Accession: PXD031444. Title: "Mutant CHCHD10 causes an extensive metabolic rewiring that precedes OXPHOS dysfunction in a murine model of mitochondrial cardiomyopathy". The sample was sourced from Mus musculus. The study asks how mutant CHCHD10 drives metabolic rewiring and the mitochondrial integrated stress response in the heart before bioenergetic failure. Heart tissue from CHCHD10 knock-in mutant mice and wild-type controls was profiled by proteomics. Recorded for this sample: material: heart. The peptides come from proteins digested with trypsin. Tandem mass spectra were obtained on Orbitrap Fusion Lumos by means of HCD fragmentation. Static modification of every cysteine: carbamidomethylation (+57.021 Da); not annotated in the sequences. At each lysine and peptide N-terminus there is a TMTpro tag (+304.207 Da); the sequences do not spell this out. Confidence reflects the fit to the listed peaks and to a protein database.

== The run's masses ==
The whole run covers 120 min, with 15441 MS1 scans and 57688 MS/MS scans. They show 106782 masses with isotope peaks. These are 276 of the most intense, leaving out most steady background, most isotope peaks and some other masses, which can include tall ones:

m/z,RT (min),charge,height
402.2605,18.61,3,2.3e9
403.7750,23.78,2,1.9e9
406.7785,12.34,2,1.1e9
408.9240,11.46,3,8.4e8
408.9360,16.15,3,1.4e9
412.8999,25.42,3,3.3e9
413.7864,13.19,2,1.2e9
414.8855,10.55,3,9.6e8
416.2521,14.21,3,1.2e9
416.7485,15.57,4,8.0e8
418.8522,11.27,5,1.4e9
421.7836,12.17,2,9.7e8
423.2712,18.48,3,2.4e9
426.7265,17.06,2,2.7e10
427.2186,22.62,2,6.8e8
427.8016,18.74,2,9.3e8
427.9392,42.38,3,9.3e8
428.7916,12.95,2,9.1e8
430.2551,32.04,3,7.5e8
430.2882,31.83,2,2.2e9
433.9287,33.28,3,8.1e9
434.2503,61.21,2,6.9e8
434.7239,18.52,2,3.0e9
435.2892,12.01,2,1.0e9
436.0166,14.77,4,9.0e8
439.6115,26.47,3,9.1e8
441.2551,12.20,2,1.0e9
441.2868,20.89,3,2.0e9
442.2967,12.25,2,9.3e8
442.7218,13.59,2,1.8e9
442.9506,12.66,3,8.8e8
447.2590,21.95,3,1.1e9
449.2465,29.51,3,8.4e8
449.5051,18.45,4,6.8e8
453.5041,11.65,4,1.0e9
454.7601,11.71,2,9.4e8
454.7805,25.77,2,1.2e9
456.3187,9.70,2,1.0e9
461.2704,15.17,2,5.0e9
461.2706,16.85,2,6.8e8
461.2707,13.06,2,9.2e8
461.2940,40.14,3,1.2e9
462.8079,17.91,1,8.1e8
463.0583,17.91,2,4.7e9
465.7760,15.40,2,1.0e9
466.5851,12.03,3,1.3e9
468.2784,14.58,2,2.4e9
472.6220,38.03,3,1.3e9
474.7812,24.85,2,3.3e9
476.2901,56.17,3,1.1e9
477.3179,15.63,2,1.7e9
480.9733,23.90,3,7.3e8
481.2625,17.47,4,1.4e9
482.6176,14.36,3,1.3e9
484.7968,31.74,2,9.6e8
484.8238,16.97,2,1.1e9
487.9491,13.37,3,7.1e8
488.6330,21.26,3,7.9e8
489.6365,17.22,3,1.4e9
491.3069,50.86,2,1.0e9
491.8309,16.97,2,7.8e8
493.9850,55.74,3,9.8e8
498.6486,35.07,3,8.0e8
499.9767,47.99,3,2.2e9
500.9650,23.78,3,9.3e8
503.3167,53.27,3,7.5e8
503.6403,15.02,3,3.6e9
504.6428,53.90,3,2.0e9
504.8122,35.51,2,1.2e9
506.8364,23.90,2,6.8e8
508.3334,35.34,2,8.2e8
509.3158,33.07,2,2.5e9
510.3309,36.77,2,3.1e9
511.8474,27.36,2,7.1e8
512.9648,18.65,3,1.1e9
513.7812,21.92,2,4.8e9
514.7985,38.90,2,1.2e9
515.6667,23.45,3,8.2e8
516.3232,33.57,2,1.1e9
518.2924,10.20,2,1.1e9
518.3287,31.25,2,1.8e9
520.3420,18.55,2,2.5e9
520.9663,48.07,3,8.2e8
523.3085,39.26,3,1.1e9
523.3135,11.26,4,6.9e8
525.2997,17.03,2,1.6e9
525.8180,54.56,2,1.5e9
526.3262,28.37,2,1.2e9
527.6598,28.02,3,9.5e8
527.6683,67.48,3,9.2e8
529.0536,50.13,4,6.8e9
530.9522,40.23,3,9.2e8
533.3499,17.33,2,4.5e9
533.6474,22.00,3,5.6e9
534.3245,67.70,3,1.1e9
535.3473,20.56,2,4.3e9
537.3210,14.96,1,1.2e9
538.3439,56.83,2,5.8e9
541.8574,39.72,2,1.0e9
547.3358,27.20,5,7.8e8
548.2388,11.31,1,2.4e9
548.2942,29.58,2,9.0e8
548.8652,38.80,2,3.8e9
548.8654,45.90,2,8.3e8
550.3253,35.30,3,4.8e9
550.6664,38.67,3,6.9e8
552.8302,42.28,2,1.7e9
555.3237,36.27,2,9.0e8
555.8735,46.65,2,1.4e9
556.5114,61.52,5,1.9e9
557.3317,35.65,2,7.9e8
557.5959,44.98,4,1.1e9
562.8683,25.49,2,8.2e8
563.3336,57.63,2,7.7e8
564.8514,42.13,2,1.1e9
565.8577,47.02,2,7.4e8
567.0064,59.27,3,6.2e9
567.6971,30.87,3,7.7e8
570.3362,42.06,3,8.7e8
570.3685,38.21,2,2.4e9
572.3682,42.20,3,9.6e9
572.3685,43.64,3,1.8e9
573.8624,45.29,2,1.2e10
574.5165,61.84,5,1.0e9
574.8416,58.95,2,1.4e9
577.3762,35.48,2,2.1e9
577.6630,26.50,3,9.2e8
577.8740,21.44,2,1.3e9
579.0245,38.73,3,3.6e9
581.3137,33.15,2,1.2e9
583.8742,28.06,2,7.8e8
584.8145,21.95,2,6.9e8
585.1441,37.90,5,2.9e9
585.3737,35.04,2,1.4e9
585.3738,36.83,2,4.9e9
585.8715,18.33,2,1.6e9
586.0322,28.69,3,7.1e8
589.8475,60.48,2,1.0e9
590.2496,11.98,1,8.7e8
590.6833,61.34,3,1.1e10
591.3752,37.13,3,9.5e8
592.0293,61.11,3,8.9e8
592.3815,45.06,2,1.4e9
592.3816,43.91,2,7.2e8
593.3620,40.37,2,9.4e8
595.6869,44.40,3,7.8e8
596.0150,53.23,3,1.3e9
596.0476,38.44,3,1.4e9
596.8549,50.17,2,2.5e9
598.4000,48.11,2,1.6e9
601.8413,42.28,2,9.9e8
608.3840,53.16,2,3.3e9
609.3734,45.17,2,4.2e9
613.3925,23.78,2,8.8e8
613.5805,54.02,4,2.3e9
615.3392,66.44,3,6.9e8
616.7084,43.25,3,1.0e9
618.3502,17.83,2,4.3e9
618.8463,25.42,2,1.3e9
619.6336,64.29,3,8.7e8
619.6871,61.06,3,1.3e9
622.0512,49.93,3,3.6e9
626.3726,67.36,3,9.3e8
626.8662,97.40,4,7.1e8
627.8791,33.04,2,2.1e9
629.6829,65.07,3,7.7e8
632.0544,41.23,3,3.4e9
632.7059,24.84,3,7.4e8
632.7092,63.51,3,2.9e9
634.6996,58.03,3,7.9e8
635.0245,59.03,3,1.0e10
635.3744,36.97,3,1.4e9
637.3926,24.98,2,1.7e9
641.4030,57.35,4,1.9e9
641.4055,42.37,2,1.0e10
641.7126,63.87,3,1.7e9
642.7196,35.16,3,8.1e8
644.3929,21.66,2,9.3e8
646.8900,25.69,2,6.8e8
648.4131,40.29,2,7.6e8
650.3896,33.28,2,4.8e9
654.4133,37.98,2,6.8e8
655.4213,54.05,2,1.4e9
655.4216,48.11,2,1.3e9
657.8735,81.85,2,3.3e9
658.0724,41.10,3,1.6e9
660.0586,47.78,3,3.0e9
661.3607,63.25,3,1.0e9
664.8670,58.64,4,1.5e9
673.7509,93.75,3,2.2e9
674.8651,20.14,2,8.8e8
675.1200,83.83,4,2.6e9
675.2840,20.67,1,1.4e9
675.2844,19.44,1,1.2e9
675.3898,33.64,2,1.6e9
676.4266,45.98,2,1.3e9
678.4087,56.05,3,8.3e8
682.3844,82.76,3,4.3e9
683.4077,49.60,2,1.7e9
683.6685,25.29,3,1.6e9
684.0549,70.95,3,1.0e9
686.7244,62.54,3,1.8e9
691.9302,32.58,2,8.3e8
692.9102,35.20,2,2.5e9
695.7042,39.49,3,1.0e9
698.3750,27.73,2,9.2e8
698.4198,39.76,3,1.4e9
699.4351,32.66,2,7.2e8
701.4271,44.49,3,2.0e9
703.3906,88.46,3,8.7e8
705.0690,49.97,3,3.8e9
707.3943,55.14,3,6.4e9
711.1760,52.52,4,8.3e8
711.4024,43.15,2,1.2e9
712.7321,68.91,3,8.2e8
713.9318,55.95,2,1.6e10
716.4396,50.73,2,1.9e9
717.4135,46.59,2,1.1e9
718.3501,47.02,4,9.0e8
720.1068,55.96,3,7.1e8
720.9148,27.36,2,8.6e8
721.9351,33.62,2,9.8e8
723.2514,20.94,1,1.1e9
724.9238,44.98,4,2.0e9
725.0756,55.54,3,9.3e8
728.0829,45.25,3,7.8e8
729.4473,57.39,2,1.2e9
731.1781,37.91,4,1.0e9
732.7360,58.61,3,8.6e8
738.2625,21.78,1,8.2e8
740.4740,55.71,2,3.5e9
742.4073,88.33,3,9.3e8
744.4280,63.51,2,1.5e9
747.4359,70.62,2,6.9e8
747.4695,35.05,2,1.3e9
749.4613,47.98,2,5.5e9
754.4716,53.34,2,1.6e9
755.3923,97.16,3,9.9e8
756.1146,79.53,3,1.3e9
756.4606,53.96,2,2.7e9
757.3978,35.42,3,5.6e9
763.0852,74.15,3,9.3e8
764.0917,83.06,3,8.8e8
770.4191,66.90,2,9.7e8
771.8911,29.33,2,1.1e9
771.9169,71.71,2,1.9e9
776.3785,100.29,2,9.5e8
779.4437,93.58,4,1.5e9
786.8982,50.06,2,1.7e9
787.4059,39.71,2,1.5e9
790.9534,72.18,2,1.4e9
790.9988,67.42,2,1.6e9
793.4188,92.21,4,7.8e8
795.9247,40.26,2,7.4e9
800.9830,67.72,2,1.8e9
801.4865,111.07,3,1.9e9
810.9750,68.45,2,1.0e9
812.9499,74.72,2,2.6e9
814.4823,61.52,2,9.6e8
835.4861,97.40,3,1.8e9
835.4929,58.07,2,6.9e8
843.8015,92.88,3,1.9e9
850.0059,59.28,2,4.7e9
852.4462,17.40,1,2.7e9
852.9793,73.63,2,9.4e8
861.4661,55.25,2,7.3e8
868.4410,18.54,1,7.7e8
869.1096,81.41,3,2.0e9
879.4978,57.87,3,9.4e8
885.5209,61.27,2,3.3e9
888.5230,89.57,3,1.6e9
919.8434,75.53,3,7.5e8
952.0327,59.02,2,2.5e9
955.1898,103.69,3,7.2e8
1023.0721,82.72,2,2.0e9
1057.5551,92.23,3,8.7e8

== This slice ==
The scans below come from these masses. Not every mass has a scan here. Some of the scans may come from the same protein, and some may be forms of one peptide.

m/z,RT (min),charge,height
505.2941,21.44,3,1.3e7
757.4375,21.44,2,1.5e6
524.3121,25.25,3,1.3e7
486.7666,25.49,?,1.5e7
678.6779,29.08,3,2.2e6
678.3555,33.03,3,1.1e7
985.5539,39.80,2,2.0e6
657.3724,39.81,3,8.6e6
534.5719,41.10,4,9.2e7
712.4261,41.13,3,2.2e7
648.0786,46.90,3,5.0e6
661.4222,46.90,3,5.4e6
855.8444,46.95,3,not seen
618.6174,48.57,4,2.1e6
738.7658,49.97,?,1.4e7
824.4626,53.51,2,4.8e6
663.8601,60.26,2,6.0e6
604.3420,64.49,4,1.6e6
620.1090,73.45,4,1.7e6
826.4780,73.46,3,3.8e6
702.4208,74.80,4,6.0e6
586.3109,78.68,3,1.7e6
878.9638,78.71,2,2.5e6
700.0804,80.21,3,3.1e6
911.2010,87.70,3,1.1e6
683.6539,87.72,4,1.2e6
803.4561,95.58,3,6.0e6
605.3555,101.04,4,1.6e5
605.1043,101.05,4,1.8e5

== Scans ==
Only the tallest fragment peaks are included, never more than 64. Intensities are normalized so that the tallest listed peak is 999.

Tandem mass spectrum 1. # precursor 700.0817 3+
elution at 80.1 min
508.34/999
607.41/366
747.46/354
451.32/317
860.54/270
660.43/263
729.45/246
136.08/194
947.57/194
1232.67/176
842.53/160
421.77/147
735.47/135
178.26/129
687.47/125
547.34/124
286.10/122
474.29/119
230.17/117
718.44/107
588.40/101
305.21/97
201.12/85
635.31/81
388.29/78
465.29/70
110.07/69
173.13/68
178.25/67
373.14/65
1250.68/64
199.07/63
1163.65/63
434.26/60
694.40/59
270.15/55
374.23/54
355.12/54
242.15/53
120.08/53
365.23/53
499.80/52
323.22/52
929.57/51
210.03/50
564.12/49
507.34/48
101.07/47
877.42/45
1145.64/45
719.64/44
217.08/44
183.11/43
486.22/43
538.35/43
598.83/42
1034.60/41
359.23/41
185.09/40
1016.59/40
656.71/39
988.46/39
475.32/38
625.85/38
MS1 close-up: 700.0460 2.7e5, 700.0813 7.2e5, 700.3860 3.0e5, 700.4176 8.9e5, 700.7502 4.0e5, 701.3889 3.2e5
Putative IDs:
  ELLSISSESLQVGK, probability 99%
Ion assignments: imm(Q) at 101.07, int. LS-28 at 173.13, int. LS-18 at 183.11, int. SE-18 at 199.07, int. LS at 201.12, int. SE at 217.08, int. LQ at 242.15, whole tag at 305.21, b1 at 434.26, y1 at 451.32, y2 at 508.34, b2 at 547.34, y3 at 607.41, b3 at 660.43, parent-17^3 at 694.40, y4-17 at 718.44, b4-18 at 729.45, y4 at 735.47, b4 at 747.46, b5-18 at 842.53, b5 at 860.54, b6-18 at 929.57, b6 at 947.57, b7-18 at 1016.59, b7 at 1034.60, b8-18 at 1145.64, b8 at 1163.65, b9-18 at 1232.67, b9 at 1250.68

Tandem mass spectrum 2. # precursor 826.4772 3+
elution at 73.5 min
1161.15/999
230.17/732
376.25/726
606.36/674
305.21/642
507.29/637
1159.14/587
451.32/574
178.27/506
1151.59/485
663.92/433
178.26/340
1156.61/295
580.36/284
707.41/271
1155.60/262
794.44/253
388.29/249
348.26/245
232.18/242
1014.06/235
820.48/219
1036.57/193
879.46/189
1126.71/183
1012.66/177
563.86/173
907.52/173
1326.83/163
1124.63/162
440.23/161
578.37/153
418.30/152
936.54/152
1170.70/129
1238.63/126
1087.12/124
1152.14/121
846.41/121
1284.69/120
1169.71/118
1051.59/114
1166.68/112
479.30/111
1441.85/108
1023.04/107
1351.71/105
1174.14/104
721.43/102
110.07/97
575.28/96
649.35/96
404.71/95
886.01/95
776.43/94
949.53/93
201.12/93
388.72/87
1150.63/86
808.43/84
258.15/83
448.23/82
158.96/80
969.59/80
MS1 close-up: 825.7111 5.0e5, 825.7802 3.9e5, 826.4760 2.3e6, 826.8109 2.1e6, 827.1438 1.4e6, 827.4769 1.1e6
Putative IDs:
  AMVTSLEDSLNKEK, probability 99%
Ion assignments: int. VT at 201.12, whole tag at 305.21, a1 at 348.26, b1 at 376.25, y1 at 451.32, a2 at 479.30, b2 at 507.29, y4^2 at 563.86, a3 at 578.37, y2 at 580.36, b3 at 606.36, y6^2 at 663.92, b4 at 707.41, y7^2 at 721.43, b5-18 at 776.43, b5 at 794.44, parent-18^3 at 820.48, y10^2 at 886.01, b6 at 907.52, y11^2 at 936.54, b12^2 at 949.53, y3 at 1012.66, b13^2 at 1014.06, b7 at 1036.57, y13^2 at 1051.59, y4 at 1126.71, b8 at 1151.59, b9 at 1238.63, y6 at 1326.83, b10 at 1351.71, y7 at 1441.85

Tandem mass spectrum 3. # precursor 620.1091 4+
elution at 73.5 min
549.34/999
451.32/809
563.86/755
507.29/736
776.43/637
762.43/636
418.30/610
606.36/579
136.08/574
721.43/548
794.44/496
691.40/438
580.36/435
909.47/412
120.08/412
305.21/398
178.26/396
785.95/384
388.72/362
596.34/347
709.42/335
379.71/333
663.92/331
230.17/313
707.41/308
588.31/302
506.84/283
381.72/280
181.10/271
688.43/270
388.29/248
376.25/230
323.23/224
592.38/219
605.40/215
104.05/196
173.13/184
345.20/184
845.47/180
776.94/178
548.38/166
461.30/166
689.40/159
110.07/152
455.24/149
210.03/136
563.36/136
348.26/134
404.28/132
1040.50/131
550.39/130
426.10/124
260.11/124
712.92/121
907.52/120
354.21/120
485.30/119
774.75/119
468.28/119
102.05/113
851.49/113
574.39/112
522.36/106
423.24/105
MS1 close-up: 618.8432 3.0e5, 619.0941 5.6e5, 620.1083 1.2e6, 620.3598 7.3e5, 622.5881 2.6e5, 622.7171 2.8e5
The same neutral mass as scan 2, at another charge and at about the same time. Recurring here: that scan's b4, b5, b6, y1, y2, y4^2, y6^2 and y7^2.
Putative IDs:
  AMVTSLEDSLNKEK, probability 99%
Ion assignments: imm(E) at 102.05, imm(M) at 104.05, whole tag at 305.21, a1 at 348.26, b1 at 376.25, y1 at 451.32, y3^2 at 506.84, b2 at 507.29, y4^2 at 563.86, y2 at 580.36, b3 at 606.36, y6^2 at 663.92, b4-18 at 689.40, b4 at 707.41, y7-17^2 at 712.92, y7^2 at 721.43, b5-18 at 776.43, y8-18^2 at 776.94, y8^2 at 785.95, b5 at 794.44, b6 at 907.52

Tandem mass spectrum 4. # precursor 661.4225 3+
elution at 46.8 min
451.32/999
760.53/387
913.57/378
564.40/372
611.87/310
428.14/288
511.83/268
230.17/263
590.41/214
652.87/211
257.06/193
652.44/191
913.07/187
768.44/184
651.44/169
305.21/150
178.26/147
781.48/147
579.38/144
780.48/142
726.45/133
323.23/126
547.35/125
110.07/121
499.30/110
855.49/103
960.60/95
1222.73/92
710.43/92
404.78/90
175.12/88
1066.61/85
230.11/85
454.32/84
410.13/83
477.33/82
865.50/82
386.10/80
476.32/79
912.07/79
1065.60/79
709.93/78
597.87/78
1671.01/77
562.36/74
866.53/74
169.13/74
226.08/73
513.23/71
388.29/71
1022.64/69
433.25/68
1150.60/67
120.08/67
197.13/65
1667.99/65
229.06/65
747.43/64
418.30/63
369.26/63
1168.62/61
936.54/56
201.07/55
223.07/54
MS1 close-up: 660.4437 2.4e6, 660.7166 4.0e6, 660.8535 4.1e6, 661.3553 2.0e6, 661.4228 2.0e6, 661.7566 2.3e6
Putative IDs:
  KAVDAEPVLK, probability 99%
Ion assignments: whole tag at 305.21, b1^2 at 369.26, b2^2 at 404.78, y1 at 451.32, b3^2 at 454.32, b4^2 at 511.83, b5^2 at 547.35, y2 at 564.40, b6^2 at 611.87, b8^2 at 709.93, b8^2 M+1 at 710.43, y4 at 760.53, y6 at 960.60, b4 at 1022.64, b6 at 1222.73

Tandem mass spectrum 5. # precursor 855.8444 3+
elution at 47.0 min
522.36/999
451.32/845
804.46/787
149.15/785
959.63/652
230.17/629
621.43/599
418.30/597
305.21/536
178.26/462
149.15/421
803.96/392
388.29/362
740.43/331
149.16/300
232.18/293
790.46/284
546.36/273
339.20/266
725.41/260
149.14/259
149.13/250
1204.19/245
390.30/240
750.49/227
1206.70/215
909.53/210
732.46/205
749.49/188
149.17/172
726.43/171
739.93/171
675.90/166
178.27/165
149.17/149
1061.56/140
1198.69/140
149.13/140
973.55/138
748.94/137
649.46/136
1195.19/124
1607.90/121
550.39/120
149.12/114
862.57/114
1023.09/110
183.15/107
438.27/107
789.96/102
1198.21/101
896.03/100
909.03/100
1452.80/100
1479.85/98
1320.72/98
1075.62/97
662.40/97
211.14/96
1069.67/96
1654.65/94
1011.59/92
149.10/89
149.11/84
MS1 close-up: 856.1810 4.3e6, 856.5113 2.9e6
Putative IDs:
  LQGGKEEQQPLQVAK, probability 99%
Ion assignments: whole tag at 305.21, int. QPL at 339.20, a1 at 390.30, b1 at 418.30, int. PLQV at 438.27, y1 at 451.32, y2 at 522.36, b2 at 546.36, y3 at 621.43, b7^2 at 675.90, y4-17 at 732.46, b8^2 at 739.93, y4 at 749.49, b9^2 at 803.96, y5 at 862.57, b11^2 at 909.03, b11^2 M+1 at 909.53, y6 at 959.63, y12-17^2 at 973.55

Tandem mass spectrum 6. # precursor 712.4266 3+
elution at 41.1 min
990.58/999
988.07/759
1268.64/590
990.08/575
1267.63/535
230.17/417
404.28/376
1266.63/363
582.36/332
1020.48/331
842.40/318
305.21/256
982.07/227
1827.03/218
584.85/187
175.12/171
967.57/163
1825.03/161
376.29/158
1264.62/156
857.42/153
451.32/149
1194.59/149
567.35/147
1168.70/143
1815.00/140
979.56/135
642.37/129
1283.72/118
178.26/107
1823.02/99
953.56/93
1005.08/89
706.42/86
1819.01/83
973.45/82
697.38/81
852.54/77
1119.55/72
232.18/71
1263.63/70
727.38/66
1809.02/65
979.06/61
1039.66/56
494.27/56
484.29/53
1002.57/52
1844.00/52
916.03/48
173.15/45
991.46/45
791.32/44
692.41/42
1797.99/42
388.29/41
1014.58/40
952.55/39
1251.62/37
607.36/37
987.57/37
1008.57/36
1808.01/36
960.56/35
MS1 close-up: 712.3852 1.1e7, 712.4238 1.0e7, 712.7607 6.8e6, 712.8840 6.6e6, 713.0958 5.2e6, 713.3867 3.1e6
Putative IDs:
  KDDEKLTAFR, probability 90%
Ion assignments: y1 at 175.12, whole tag at 305.21, b3^2 at 484.29, y4 at 494.27, y7^2 at 584.85, y5 at 607.36, y8^2 at 642.37, parent-18^3 at 706.42, b2 at 852.54, b3 at 967.57, y6 at 1039.66, y7 at 1168.70, y8 at 1283.72

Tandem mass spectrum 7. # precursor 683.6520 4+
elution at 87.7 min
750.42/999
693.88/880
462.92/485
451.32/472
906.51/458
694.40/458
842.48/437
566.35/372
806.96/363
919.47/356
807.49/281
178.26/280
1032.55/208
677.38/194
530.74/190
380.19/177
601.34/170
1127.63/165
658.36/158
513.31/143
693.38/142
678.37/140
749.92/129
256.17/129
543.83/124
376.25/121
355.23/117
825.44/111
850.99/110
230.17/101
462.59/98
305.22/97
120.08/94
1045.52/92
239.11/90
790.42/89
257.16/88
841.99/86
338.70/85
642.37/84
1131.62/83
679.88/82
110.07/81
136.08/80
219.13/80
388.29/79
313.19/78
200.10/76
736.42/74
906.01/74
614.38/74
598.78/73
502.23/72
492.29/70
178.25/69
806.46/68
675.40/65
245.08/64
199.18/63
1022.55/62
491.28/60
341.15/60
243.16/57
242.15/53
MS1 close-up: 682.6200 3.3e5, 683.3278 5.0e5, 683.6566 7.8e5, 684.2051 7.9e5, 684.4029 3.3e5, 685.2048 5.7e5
Putative IDs:
  GEYKDNALLAQLIQDK, probability 99%
Ion assignments: imm(Y) at 136.08, int. AQ at 200.10, int. QL at 242.15, whole tag at 305.22, int. LAQ at 313.19, y3-18^2 at 338.70, int. QLI at 355.23, y1 at 451.32, b2 at 491.28, b4^2 at 543.83, y2 at 566.35, b5^2 at 601.34, b6^2 at 658.36, y3-17 at 677.38, b7^2 at 693.88, y3 at 694.40, b8^2 at 750.42, b9^2 at 806.96, y4 at 807.49, int. YKDN at 825.44, b10^2 at 842.48, b11^2 at 906.51

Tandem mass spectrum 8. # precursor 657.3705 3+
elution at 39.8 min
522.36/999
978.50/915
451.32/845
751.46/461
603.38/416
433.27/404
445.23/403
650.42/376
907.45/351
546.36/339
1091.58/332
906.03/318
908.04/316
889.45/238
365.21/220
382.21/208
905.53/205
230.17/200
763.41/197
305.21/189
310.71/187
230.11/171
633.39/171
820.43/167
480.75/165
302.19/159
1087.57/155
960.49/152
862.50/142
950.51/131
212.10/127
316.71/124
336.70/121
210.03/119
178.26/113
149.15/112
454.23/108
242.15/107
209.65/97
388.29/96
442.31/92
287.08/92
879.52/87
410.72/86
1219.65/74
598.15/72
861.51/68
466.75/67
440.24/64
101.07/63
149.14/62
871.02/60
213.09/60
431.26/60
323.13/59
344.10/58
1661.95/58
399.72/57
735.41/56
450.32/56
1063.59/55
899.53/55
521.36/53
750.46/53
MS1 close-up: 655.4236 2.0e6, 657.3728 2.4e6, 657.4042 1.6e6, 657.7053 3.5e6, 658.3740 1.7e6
Putative IDs:
  QLGCGSALQTQAK, probability 99%
Ion assignments: imm(Q) at 101.07, int. QT-18 at 212.10, int. QT at 230.11, int. LQ at 242.15, whole tag at 305.21, y5-18^2 at 431.26, b1 at 433.27, y1 at 451.32, y2 at 522.36, b2 at 546.36, b3 at 603.38, y3-17 at 633.39, y3 at 650.42, a4 at 735.41, y4 at 751.46, b4 at 763.41, b5 at 820.43, y5-18 at 861.51, y5-17 at 862.50, y5 at 879.52, b6-18 at 889.45, a7 at 950.51, b7-18 at 960.49, b7 at 978.50, a8 at 1063.59, b8 at 1091.58, b9 at 1219.65

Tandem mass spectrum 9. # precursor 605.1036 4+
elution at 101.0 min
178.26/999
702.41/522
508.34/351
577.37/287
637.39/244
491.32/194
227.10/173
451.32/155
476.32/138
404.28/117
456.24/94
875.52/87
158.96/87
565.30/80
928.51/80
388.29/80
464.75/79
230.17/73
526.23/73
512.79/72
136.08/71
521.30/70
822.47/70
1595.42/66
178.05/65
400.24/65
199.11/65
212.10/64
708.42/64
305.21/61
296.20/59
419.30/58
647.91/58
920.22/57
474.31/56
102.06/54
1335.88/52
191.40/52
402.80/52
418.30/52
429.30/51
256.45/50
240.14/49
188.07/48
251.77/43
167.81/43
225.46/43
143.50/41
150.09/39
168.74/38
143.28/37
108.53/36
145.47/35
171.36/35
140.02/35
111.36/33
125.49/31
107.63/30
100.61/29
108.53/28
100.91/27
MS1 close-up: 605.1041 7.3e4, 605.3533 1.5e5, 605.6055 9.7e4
Putative IDs:
  VSPNPELLSLLQNAEGK, probability 99%
Ion assignments: imm(E) at 102.06, whole tag at 305.21, b1 at 404.28, y1 at 451.32, b2 at 491.32, y2 at 508.34, y3 at 637.39, b4 at 702.41, y4 at 708.42, y5 at 822.47, b6 at 928.51

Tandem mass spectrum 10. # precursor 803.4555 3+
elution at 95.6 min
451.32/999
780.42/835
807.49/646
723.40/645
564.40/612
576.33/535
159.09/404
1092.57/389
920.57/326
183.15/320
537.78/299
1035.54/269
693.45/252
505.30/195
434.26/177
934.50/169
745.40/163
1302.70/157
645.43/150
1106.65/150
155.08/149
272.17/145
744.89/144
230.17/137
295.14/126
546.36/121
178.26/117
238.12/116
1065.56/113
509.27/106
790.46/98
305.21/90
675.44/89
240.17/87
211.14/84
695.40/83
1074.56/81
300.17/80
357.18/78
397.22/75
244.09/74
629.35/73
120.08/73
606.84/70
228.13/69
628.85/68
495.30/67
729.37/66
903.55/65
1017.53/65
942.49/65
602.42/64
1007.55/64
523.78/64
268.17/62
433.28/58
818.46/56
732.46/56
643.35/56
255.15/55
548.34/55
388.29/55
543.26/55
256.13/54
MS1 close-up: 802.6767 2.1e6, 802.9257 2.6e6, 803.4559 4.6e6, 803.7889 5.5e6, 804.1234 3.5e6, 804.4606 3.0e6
Putative IDs:
  EAAFGPGTGPIWLNEIK, probability 99%
Ion assignments: imm(F) at 120.08, int. GP at 155.08, imm(W) at 159.09, int. PI-28 at 183.15, int. PI at 211.14, int. LN at 228.13, int. PGT-18 at 238.12, int. NE at 244.09, int. PGT at 256.13, int. GPI at 268.17, int. IW-28 at 272.17, int. IW at 300.17, whole tag at 305.21, int. LNE at 357.18, int. PIW at 397.22, b1 at 434.26, y1 at 451.32, b2 at 505.30, int. WLNE at 543.26, a3 at 548.34, y2 at 564.40, b3 at 576.33, y3-18 at 675.44, y3 at 693.45, a4 at 695.40, b4 at 723.40, b5 at 780.42, y4-17 at 790.46, y4 at 807.49, y5-17 at 903.55, y5 at 920.57, b7 at 934.50, a8 at 1007.55, b8-18 at 1017.53, b8 at 1035.54, b9-18 at 1074.56, b9 at 1092.57, y6 at 1106.65, b11 at 1302.70

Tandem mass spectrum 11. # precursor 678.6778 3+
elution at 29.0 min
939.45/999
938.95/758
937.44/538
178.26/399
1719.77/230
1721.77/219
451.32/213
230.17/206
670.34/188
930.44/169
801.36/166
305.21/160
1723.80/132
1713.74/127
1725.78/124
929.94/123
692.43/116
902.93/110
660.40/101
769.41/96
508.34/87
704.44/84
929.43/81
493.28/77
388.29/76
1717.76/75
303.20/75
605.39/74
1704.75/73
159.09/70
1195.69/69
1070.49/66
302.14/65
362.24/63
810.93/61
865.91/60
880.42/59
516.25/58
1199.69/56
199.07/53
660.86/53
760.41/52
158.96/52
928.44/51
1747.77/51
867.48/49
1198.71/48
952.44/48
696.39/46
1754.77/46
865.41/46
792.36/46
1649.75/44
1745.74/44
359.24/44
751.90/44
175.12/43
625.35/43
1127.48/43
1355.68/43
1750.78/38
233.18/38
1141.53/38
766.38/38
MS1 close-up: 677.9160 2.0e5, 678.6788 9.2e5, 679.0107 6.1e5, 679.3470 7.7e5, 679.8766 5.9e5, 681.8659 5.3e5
Putative IDs:
  GMGESNCSWNRK, probability 90%
Ion assignments: imm(W) at 159.09, whole tag at 305.21, b1 at 362.24, y1 at 451.32, b2 at 493.28, y3-17 at 704.44, b11^2 at 792.36, b6 at 880.42, b8 at 1127.48, y8 at 1355.68

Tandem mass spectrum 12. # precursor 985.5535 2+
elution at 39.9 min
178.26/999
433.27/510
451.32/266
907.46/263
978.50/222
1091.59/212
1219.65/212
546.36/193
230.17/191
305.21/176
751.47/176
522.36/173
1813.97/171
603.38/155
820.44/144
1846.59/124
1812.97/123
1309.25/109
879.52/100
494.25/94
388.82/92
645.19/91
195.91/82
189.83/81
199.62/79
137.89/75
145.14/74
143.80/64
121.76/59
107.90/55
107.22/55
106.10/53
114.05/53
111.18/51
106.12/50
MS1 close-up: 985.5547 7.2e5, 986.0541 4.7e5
The same neutral mass as scan 8, at another charge and at about the same time. Recurring here: that scan's b5, b7, b8, b9, y1, y2, y4 and y5.
Putative IDs:
  QLGCGSALQTQAK, probability 99%
Ion assignments: whole tag at 305.21, b1 at 433.27, y1 at 451.32, y2 at 522.36, b2 at 546.36, b3 at 603.38, y4 at 751.47, b5 at 820.44, y5 at 879.52, b6 at 907.46, b7 at 978.50, b8 at 1091.59, b9 at 1219.65

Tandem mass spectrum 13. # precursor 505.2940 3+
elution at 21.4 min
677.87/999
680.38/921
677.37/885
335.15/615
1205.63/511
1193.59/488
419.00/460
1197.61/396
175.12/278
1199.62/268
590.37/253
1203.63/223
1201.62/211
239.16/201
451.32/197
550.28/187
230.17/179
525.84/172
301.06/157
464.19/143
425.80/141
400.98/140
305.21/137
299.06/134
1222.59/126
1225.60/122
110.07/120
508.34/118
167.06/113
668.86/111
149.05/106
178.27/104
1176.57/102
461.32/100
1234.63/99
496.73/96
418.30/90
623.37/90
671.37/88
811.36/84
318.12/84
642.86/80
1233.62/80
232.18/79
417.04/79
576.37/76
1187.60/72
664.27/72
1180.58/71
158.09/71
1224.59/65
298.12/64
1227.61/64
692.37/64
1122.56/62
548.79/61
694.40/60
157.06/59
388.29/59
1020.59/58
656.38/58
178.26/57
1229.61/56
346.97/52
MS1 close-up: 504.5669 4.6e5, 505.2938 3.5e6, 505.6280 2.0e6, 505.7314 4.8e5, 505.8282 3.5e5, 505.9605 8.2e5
Putative IDs:
  LKAEECR, probability 99%
Ion assignments: y1-17 at 158.09, y1 at 175.12, whole tag at 305.21, y2-17 at 318.12, y2 at 335.15, b1 at 418.30, b2^2 at 425.80, b3^2 at 461.32, y3 at 464.19, b4^2 at 525.84, y6^2 at 548.79, b5^2 at 590.37, y5 at 664.27

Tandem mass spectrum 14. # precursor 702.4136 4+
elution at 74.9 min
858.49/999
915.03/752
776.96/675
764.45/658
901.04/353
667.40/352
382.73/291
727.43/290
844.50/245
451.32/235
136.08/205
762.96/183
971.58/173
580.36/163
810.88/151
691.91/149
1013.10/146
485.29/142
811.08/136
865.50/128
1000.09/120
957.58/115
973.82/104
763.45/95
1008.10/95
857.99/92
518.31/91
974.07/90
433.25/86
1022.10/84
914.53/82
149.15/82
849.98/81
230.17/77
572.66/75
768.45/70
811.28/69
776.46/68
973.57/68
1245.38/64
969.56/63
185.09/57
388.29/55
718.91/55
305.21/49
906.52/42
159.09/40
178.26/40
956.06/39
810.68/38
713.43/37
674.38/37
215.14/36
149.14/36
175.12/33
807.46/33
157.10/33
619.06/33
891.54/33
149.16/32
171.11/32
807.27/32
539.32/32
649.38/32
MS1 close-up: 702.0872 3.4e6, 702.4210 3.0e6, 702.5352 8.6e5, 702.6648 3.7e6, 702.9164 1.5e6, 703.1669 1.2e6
Putative IDs:
  RREPLPSLEAVYLITPSEK, probability 99%
Ion assignments: imm(Y) at 136.08, int. PS-28 at 157.10, int. AV at 171.11, int. PS at 185.09, int. IT at 215.14, whole tag at 305.21, y4^2 at 382.73, y5^2 at 433.25, y1 at 451.32, b10^3 at 485.29, b11^3 at 518.31, b12^3 at 572.66, y2 at 580.36, y3-18 at 649.38, y3 at 667.40, b9^2 at 691.91, b10-17^2 at 718.91, b10^2 at 727.43, y4 at 764.45, b11-17^2 at 768.45, b11^2 at 776.96, b12-17^2 at 849.98, b12^2 at 858.49, y5 at 865.50, b13-17^2 at 906.52, b13^2 at 915.03, b14^2 at 971.58, y15-18^2 at 973.57, y15-18^2 M+1 at 974.07, b15-18^2 at 1013.10, b15^2 at 1022.10

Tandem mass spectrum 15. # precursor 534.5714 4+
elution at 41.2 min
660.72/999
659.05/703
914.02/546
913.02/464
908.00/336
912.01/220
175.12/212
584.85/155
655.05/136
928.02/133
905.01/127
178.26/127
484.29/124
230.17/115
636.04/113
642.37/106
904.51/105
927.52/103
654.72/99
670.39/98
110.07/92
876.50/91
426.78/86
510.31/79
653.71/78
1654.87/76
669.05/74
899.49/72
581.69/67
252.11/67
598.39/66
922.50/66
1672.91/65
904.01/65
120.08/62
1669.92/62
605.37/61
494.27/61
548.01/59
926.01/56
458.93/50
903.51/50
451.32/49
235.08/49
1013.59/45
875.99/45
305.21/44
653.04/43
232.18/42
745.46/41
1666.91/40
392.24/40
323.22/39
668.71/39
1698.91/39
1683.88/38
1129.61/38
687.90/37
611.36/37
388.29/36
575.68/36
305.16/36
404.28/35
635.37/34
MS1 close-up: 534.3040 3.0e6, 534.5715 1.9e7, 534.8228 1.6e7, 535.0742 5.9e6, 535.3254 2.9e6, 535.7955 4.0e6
Same neutral mass as scan 6, in a different charge state and at about the same time. Recurring here: that scan's b3^2, y1, y4, y7^2 and y8^2.
Putative IDs:
  KDDEKLTAFR, probability 90%
Ion assignments: imm(F) at 120.08, y1 at 175.12, y2-17 at 305.16, whole tag at 305.21, b2^2 at 426.78, b3^2 at 484.29, y4 at 494.27, b5^3 at 510.31, b6^3 at 548.01, b7^3 at 581.69, y7^2 at 584.85, b8^3 at 605.37, y8^2 at 642.37

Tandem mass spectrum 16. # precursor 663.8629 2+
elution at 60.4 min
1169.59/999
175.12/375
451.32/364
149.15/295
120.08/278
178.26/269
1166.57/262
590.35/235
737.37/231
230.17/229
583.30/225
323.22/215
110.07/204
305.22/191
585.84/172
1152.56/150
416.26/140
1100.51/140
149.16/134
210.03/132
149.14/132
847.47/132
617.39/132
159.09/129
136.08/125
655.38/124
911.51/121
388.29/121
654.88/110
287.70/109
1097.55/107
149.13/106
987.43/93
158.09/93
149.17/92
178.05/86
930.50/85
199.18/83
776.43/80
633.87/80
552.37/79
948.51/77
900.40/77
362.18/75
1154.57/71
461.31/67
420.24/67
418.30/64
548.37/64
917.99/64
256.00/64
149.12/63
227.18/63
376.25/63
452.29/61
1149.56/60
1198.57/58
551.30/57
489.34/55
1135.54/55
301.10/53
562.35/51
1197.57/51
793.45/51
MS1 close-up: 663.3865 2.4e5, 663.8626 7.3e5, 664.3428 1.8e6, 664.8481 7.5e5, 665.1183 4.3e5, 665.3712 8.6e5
Putative IDs:
  GVEWATFGR, probability 99%
Ion assignments: imm(F) at 120.08, y1-17 at 158.09, imm(W) at 159.09, y1 at 175.12, whole tag at 305.22, y3-17 at 362.18, b2 at 461.31, y5 at 551.30, a3 at 562.35, b3 at 590.35, y6 at 737.37, b4 at 776.43, b5 at 847.47, b6-18 at 930.50, b6 at 948.51

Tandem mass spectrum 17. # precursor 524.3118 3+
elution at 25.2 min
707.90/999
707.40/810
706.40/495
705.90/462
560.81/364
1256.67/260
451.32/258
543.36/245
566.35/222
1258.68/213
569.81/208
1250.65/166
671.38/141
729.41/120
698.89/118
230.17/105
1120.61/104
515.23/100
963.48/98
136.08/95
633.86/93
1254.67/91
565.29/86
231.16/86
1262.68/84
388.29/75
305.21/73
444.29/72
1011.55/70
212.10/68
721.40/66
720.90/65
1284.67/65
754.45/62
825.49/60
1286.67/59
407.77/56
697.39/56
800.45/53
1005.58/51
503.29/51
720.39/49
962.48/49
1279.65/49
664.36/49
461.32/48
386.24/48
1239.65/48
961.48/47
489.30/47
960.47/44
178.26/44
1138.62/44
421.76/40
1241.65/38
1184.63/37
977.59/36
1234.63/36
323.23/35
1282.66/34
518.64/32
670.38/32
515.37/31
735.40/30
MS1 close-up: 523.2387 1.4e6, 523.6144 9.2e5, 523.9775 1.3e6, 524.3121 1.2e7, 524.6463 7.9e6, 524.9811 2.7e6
Putative IDs:
  RVPNAYDK, probability 99%
Ion assignments: imm(Y) at 136.08, b1^2 at 231.16, whole tag at 305.21, b4^2 at 386.24, b5^2 at 421.76, y1 at 451.32, b1 at 461.32, b6^2 at 503.29, parent-17^3 at 518.64, b2-17 at 543.36, b7^2 at 560.81, y2 at 566.35, y3 at 729.41, b4-17 at 754.45, y4 at 800.45, b5-17 at 825.49, a6 at 977.59, b6 at 1005.58, y6 at 1011.55, b7 at 1120.61

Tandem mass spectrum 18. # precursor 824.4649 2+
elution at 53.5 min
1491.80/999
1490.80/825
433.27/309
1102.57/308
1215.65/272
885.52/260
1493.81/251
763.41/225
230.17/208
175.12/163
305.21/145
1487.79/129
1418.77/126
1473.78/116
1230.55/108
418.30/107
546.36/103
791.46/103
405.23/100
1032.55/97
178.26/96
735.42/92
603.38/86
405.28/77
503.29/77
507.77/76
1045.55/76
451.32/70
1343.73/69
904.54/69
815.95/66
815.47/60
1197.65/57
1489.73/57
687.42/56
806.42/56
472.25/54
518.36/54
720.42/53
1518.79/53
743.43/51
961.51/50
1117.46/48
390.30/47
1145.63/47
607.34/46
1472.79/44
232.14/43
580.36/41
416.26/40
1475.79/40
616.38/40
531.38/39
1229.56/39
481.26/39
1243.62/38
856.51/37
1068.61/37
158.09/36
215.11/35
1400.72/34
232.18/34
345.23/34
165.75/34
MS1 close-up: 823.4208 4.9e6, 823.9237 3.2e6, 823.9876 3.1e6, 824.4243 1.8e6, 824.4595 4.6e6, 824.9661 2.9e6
Putative IDs:
  QLGCPTAISAIGR, probability 99%
Ion assignments: y1-17 at 158.09, y1 at 175.12, y2-17 at 215.11, y2 at 232.14, whole tag at 305.21, y3 at 345.23, a1 at 405.28, y4 at 416.26, b1 at 433.27, y5 at 503.29, a2 at 518.36, b2 at 546.36, b3 at 603.38, y6 at 616.38, y7 at 687.42, a4 at 735.42, b4 at 763.41, parent-17^2 at 815.95, y9 at 885.52, b6 at 961.51, b7 at 1032.55, y10 at 1045.55, y11 at 1102.57, b8 at 1145.63, y12-18 at 1197.65, y12 at 1215.65

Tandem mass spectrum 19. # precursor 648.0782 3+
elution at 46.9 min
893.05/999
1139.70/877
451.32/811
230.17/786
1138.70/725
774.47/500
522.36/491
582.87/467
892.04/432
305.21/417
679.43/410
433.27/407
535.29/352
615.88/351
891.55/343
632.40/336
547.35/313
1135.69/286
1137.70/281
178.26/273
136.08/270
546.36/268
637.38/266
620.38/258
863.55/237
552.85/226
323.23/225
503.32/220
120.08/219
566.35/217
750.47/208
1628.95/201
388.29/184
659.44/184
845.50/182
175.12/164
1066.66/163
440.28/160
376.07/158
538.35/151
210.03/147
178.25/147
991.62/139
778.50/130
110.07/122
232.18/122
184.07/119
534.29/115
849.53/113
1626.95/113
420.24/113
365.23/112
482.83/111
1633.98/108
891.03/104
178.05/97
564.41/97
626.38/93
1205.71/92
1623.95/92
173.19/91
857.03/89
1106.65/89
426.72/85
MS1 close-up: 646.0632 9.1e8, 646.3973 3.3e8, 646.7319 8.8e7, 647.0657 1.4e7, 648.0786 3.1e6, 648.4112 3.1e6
Putative IDs:
  KVQEAVLDK, probability 99%
Ion assignments: whole tag at 305.21, y1 at 451.32, b3^2 at 482.83, b4^2 at 547.35, y2 at 566.35, b5^2 at 582.87, b6^2 at 632.40, y3 at 679.43, y4 at 778.50, y5 at 849.53, y7 at 1106.65, y8 at 1205.71

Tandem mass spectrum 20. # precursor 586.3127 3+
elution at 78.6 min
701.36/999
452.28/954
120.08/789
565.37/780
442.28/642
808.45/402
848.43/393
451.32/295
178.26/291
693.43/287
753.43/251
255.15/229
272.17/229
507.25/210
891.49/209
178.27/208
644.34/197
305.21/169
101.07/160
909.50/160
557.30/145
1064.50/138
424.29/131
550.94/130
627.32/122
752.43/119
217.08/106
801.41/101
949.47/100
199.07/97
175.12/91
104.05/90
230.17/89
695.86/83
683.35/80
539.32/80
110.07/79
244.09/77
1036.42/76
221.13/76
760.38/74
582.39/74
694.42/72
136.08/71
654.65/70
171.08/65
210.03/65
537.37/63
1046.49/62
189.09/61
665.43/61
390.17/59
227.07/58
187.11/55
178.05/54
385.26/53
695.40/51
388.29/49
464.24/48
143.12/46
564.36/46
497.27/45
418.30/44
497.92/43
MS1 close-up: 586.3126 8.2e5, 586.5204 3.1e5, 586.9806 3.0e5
Putative IDs:
  FLQDTFGSDGLPR, probability 99%
Ion assignments: imm(Q) at 101.07, imm(F) at 120.08, y1 at 175.12, int. DT-28 at 189.09, int. DT-18 at 199.07, int. DT at 217.08, int. QD at 244.09, y2-17 at 255.15, y2 at 272.17, whole tag at 305.21, y3 at 385.26, a1 at 424.29, y4 at 442.28, b1 at 452.28, a2 at 537.37, y5 at 557.30, b2 at 565.37, y6 at 644.34, a3 at 665.43, y7-18 at 683.35, b3 at 693.43, y7 at 701.36, b4 at 808.45, y8 at 848.43, b5-18 at 891.49, b5 at 909.50, y9 at 949.47, y10-18 at 1046.49, y10 at 1064.50

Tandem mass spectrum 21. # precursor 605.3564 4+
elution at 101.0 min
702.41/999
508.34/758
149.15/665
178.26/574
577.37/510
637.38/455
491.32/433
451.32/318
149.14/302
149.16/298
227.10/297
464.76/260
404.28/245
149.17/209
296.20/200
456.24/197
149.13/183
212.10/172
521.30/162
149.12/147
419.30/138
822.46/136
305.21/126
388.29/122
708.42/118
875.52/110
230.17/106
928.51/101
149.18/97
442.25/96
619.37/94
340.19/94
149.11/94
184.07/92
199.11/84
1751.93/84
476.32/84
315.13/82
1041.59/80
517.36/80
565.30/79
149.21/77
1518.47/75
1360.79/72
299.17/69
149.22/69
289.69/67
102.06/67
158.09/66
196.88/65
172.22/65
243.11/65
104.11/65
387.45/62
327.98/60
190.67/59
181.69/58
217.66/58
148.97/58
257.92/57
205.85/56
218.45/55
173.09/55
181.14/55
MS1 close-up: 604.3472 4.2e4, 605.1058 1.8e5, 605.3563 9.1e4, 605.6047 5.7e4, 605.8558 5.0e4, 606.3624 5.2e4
Putative IDs:
  VSPNPELLSLLQNAEGK picked at isotope +1, probability 99%
Ion assignments: imm(E) at 102.06, whole tag at 305.21, int. NAE at 315.13, int. PEL at 340.19, b1 at 404.28, y1 at 451.32, b2 at 491.32, y2 at 508.34, y3-18 at 619.37, y3 at 637.38, b4 at 702.41, y4 at 708.42, y5 at 822.46, b6 at 928.51, b7 at 1041.59

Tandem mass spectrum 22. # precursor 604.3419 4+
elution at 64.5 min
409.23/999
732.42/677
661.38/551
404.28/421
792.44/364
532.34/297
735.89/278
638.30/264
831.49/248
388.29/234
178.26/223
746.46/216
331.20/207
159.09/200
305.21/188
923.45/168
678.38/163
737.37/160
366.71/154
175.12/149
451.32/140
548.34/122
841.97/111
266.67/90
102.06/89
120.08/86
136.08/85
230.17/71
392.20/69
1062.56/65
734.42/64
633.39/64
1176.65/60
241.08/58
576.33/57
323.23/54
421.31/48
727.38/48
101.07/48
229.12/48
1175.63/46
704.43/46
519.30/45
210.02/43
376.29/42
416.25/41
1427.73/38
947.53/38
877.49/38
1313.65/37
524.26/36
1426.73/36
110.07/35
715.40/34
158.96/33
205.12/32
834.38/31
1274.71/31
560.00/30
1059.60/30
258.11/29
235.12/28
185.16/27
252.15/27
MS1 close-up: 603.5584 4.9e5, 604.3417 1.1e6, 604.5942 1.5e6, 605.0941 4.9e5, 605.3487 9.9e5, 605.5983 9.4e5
Putative IDs:
  VQEAVLDKWVNDPHR, probability 99%
Ion assignments: imm(Q) at 101.07, imm(E) at 102.06, imm(H) at 110.07, imm(W) at 159.09, y1 at 175.12, y3^2 at 205.12, int. LD at 229.12, int. PH at 235.12, int. QE at 258.11, whole tag at 305.21, a1 at 376.29, y3-17 at 392.20, b1 at 404.28, y3 at 409.23, y4 at 524.26, b2 at 532.34, int. DK at 548.34, a3 at 633.39, y5 at 638.30, b3 at 661.38, y8^2 at 678.38, a4 at 704.43, b4-17 at 715.40, y9-17^2 at 727.38, b4 at 732.42, int. DKW at 734.42, y9^2 at 735.89, y6 at 737.37, b8^2 at 746.46, y10^2 at 792.44, b5 at 831.49, y11^2 at 841.97, y12^2 at 877.49, y7 at 923.45, b7 at 1059.60

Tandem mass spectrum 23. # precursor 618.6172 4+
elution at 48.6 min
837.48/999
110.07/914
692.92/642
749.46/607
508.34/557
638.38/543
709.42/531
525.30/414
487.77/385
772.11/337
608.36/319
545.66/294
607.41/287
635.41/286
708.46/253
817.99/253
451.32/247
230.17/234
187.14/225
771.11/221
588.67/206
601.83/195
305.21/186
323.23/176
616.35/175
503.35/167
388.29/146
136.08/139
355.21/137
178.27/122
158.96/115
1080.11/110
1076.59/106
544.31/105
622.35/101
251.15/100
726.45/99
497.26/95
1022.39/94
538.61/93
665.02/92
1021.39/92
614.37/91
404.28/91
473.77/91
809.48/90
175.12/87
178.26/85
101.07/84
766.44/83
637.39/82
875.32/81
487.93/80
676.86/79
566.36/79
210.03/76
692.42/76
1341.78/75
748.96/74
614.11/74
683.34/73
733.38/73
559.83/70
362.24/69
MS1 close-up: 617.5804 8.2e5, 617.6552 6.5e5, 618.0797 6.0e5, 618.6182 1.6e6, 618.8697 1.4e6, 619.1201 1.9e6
Putative IDs:
  GYIAQHLDKETVGK, probability 99%
Ion assignments: imm(Q) at 101.07, imm(H) at 110.07, imm(Y) at 136.08, int. HL at 251.15, whole tag at 305.21, b1 at 362.24, y1 at 451.32, b6^2 at 487.77, y2 at 508.34, b2 at 525.30, b7^2 at 544.31, b9^3 at 545.66, b10^3 at 588.67, b8^2 at 601.83, y3 at 607.41, parent-18^4 at 614.11, parent-18^4 M+1 at 614.37, b11^3 at 622.35, y6^2 at 635.41, b3 at 638.38, y7^2 at 692.92, y4 at 708.46, b4 at 709.42, y8^2 at 749.46, y9-17^2 at 809.48, b5 at 837.48

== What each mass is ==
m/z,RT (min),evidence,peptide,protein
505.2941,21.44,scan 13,LKAEECR,Synpo2
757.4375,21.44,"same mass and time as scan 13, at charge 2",LKAEECR,Synpo2
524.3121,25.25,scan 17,RVPNAYDK,Crk
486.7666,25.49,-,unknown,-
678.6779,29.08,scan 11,GMGESNCSWNRK,Ndufaf5
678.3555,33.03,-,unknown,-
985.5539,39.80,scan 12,QLGCGSALQTQAK,Cd163
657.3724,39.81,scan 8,QLGCGSALQTQAK,Cd163
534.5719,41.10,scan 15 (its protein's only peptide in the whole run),KDDEKLTAFR,Ndufb1 (rests on one peptide)
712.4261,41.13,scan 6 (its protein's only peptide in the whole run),KDDEKLTAFR,Ndufb1 (rests on one peptide)
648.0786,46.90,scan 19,KVQEAVLDK,Golph3
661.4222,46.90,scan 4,KAVDAEPVLK,Sike1
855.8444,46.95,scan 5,LQGGKEEQQPLQVAK,Synpo2
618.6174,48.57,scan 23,GYIAQHLDKETVGK,Ndufaf5
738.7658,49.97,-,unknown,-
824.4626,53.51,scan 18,QLGCPTAISAIGR,Cd163
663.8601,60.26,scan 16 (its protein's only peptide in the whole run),GVEWATFGR,Elp2 (rests on one peptide)
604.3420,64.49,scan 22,VQEAVLDKWVNDPHR,Golph3
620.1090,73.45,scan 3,AMVTSLEDSLNKEK,Tpr
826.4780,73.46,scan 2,AMVTSLEDSLNKEK,Tpr
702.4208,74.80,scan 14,RREPLPSLEAVYLITPSEK,Stxbp1
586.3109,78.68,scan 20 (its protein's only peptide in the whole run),FLQDTFGSDGLPR,Man2b1 (rests on one peptide)
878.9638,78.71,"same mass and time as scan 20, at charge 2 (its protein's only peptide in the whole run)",FLQDTFGSDGLPR,Man2b1 (rests on one peptide)
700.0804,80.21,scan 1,ELLSISSESLQVGK,Sike1
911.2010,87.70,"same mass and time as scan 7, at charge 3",GEYKDNALLAQLIQDK,Stxbp1
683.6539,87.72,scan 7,GEYKDNALLAQLIQDK,Stxbp1
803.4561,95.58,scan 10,EAAFGPGTGPIWLNEIK,Cd163
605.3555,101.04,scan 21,VSPNPELLSLLQNAEGK picked at isotope +1,Synpo2
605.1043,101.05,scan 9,VSPNPELLSLLQNAEGK,Synpo2

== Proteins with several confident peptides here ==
- Scans 1 and 4: 2 peptides of Suppressor of IKBKE 1 (Sike1, Q9CPR7). These scans cover residues 120-129 and 182-195 of its 207 residues.
- Scans 5, 9, 13 and 21: 3 peptides of Synaptopodin-2 (Synpo2, Q91YE8). These scans cover residues 21-35, 284-290 and 696-712 of its 1087 residues.
- Scans 7 and 14: 2 peptides of Syntaxin-binding protein 1 (Stxbp1, O08599). These scans cover residues 64-82 and 193-208 of its 594 residues.
- Scans 8, 10, 12 and 18: 3 peptides of Scavenger receptor cysteine-rich type 1 protein M130 (Cd163, Q2VLH6). These scans cover residues 305-317, 412-424 and 982-998 of its 1121 residues.
- Scans 11 and 23: 2 peptides of Arginine-hydroxylase NDUFAF5, mitochondrial (Ndufaf5, A2APY7). These scans cover residues 101-114 and 260-271 of its 343 residues.
- Scans 19 and 22: 2 peptides of Golgi phosphoprotein 3 (Golph3, Q9CRA5). These scans cover residues 216-231 of its 298 residues.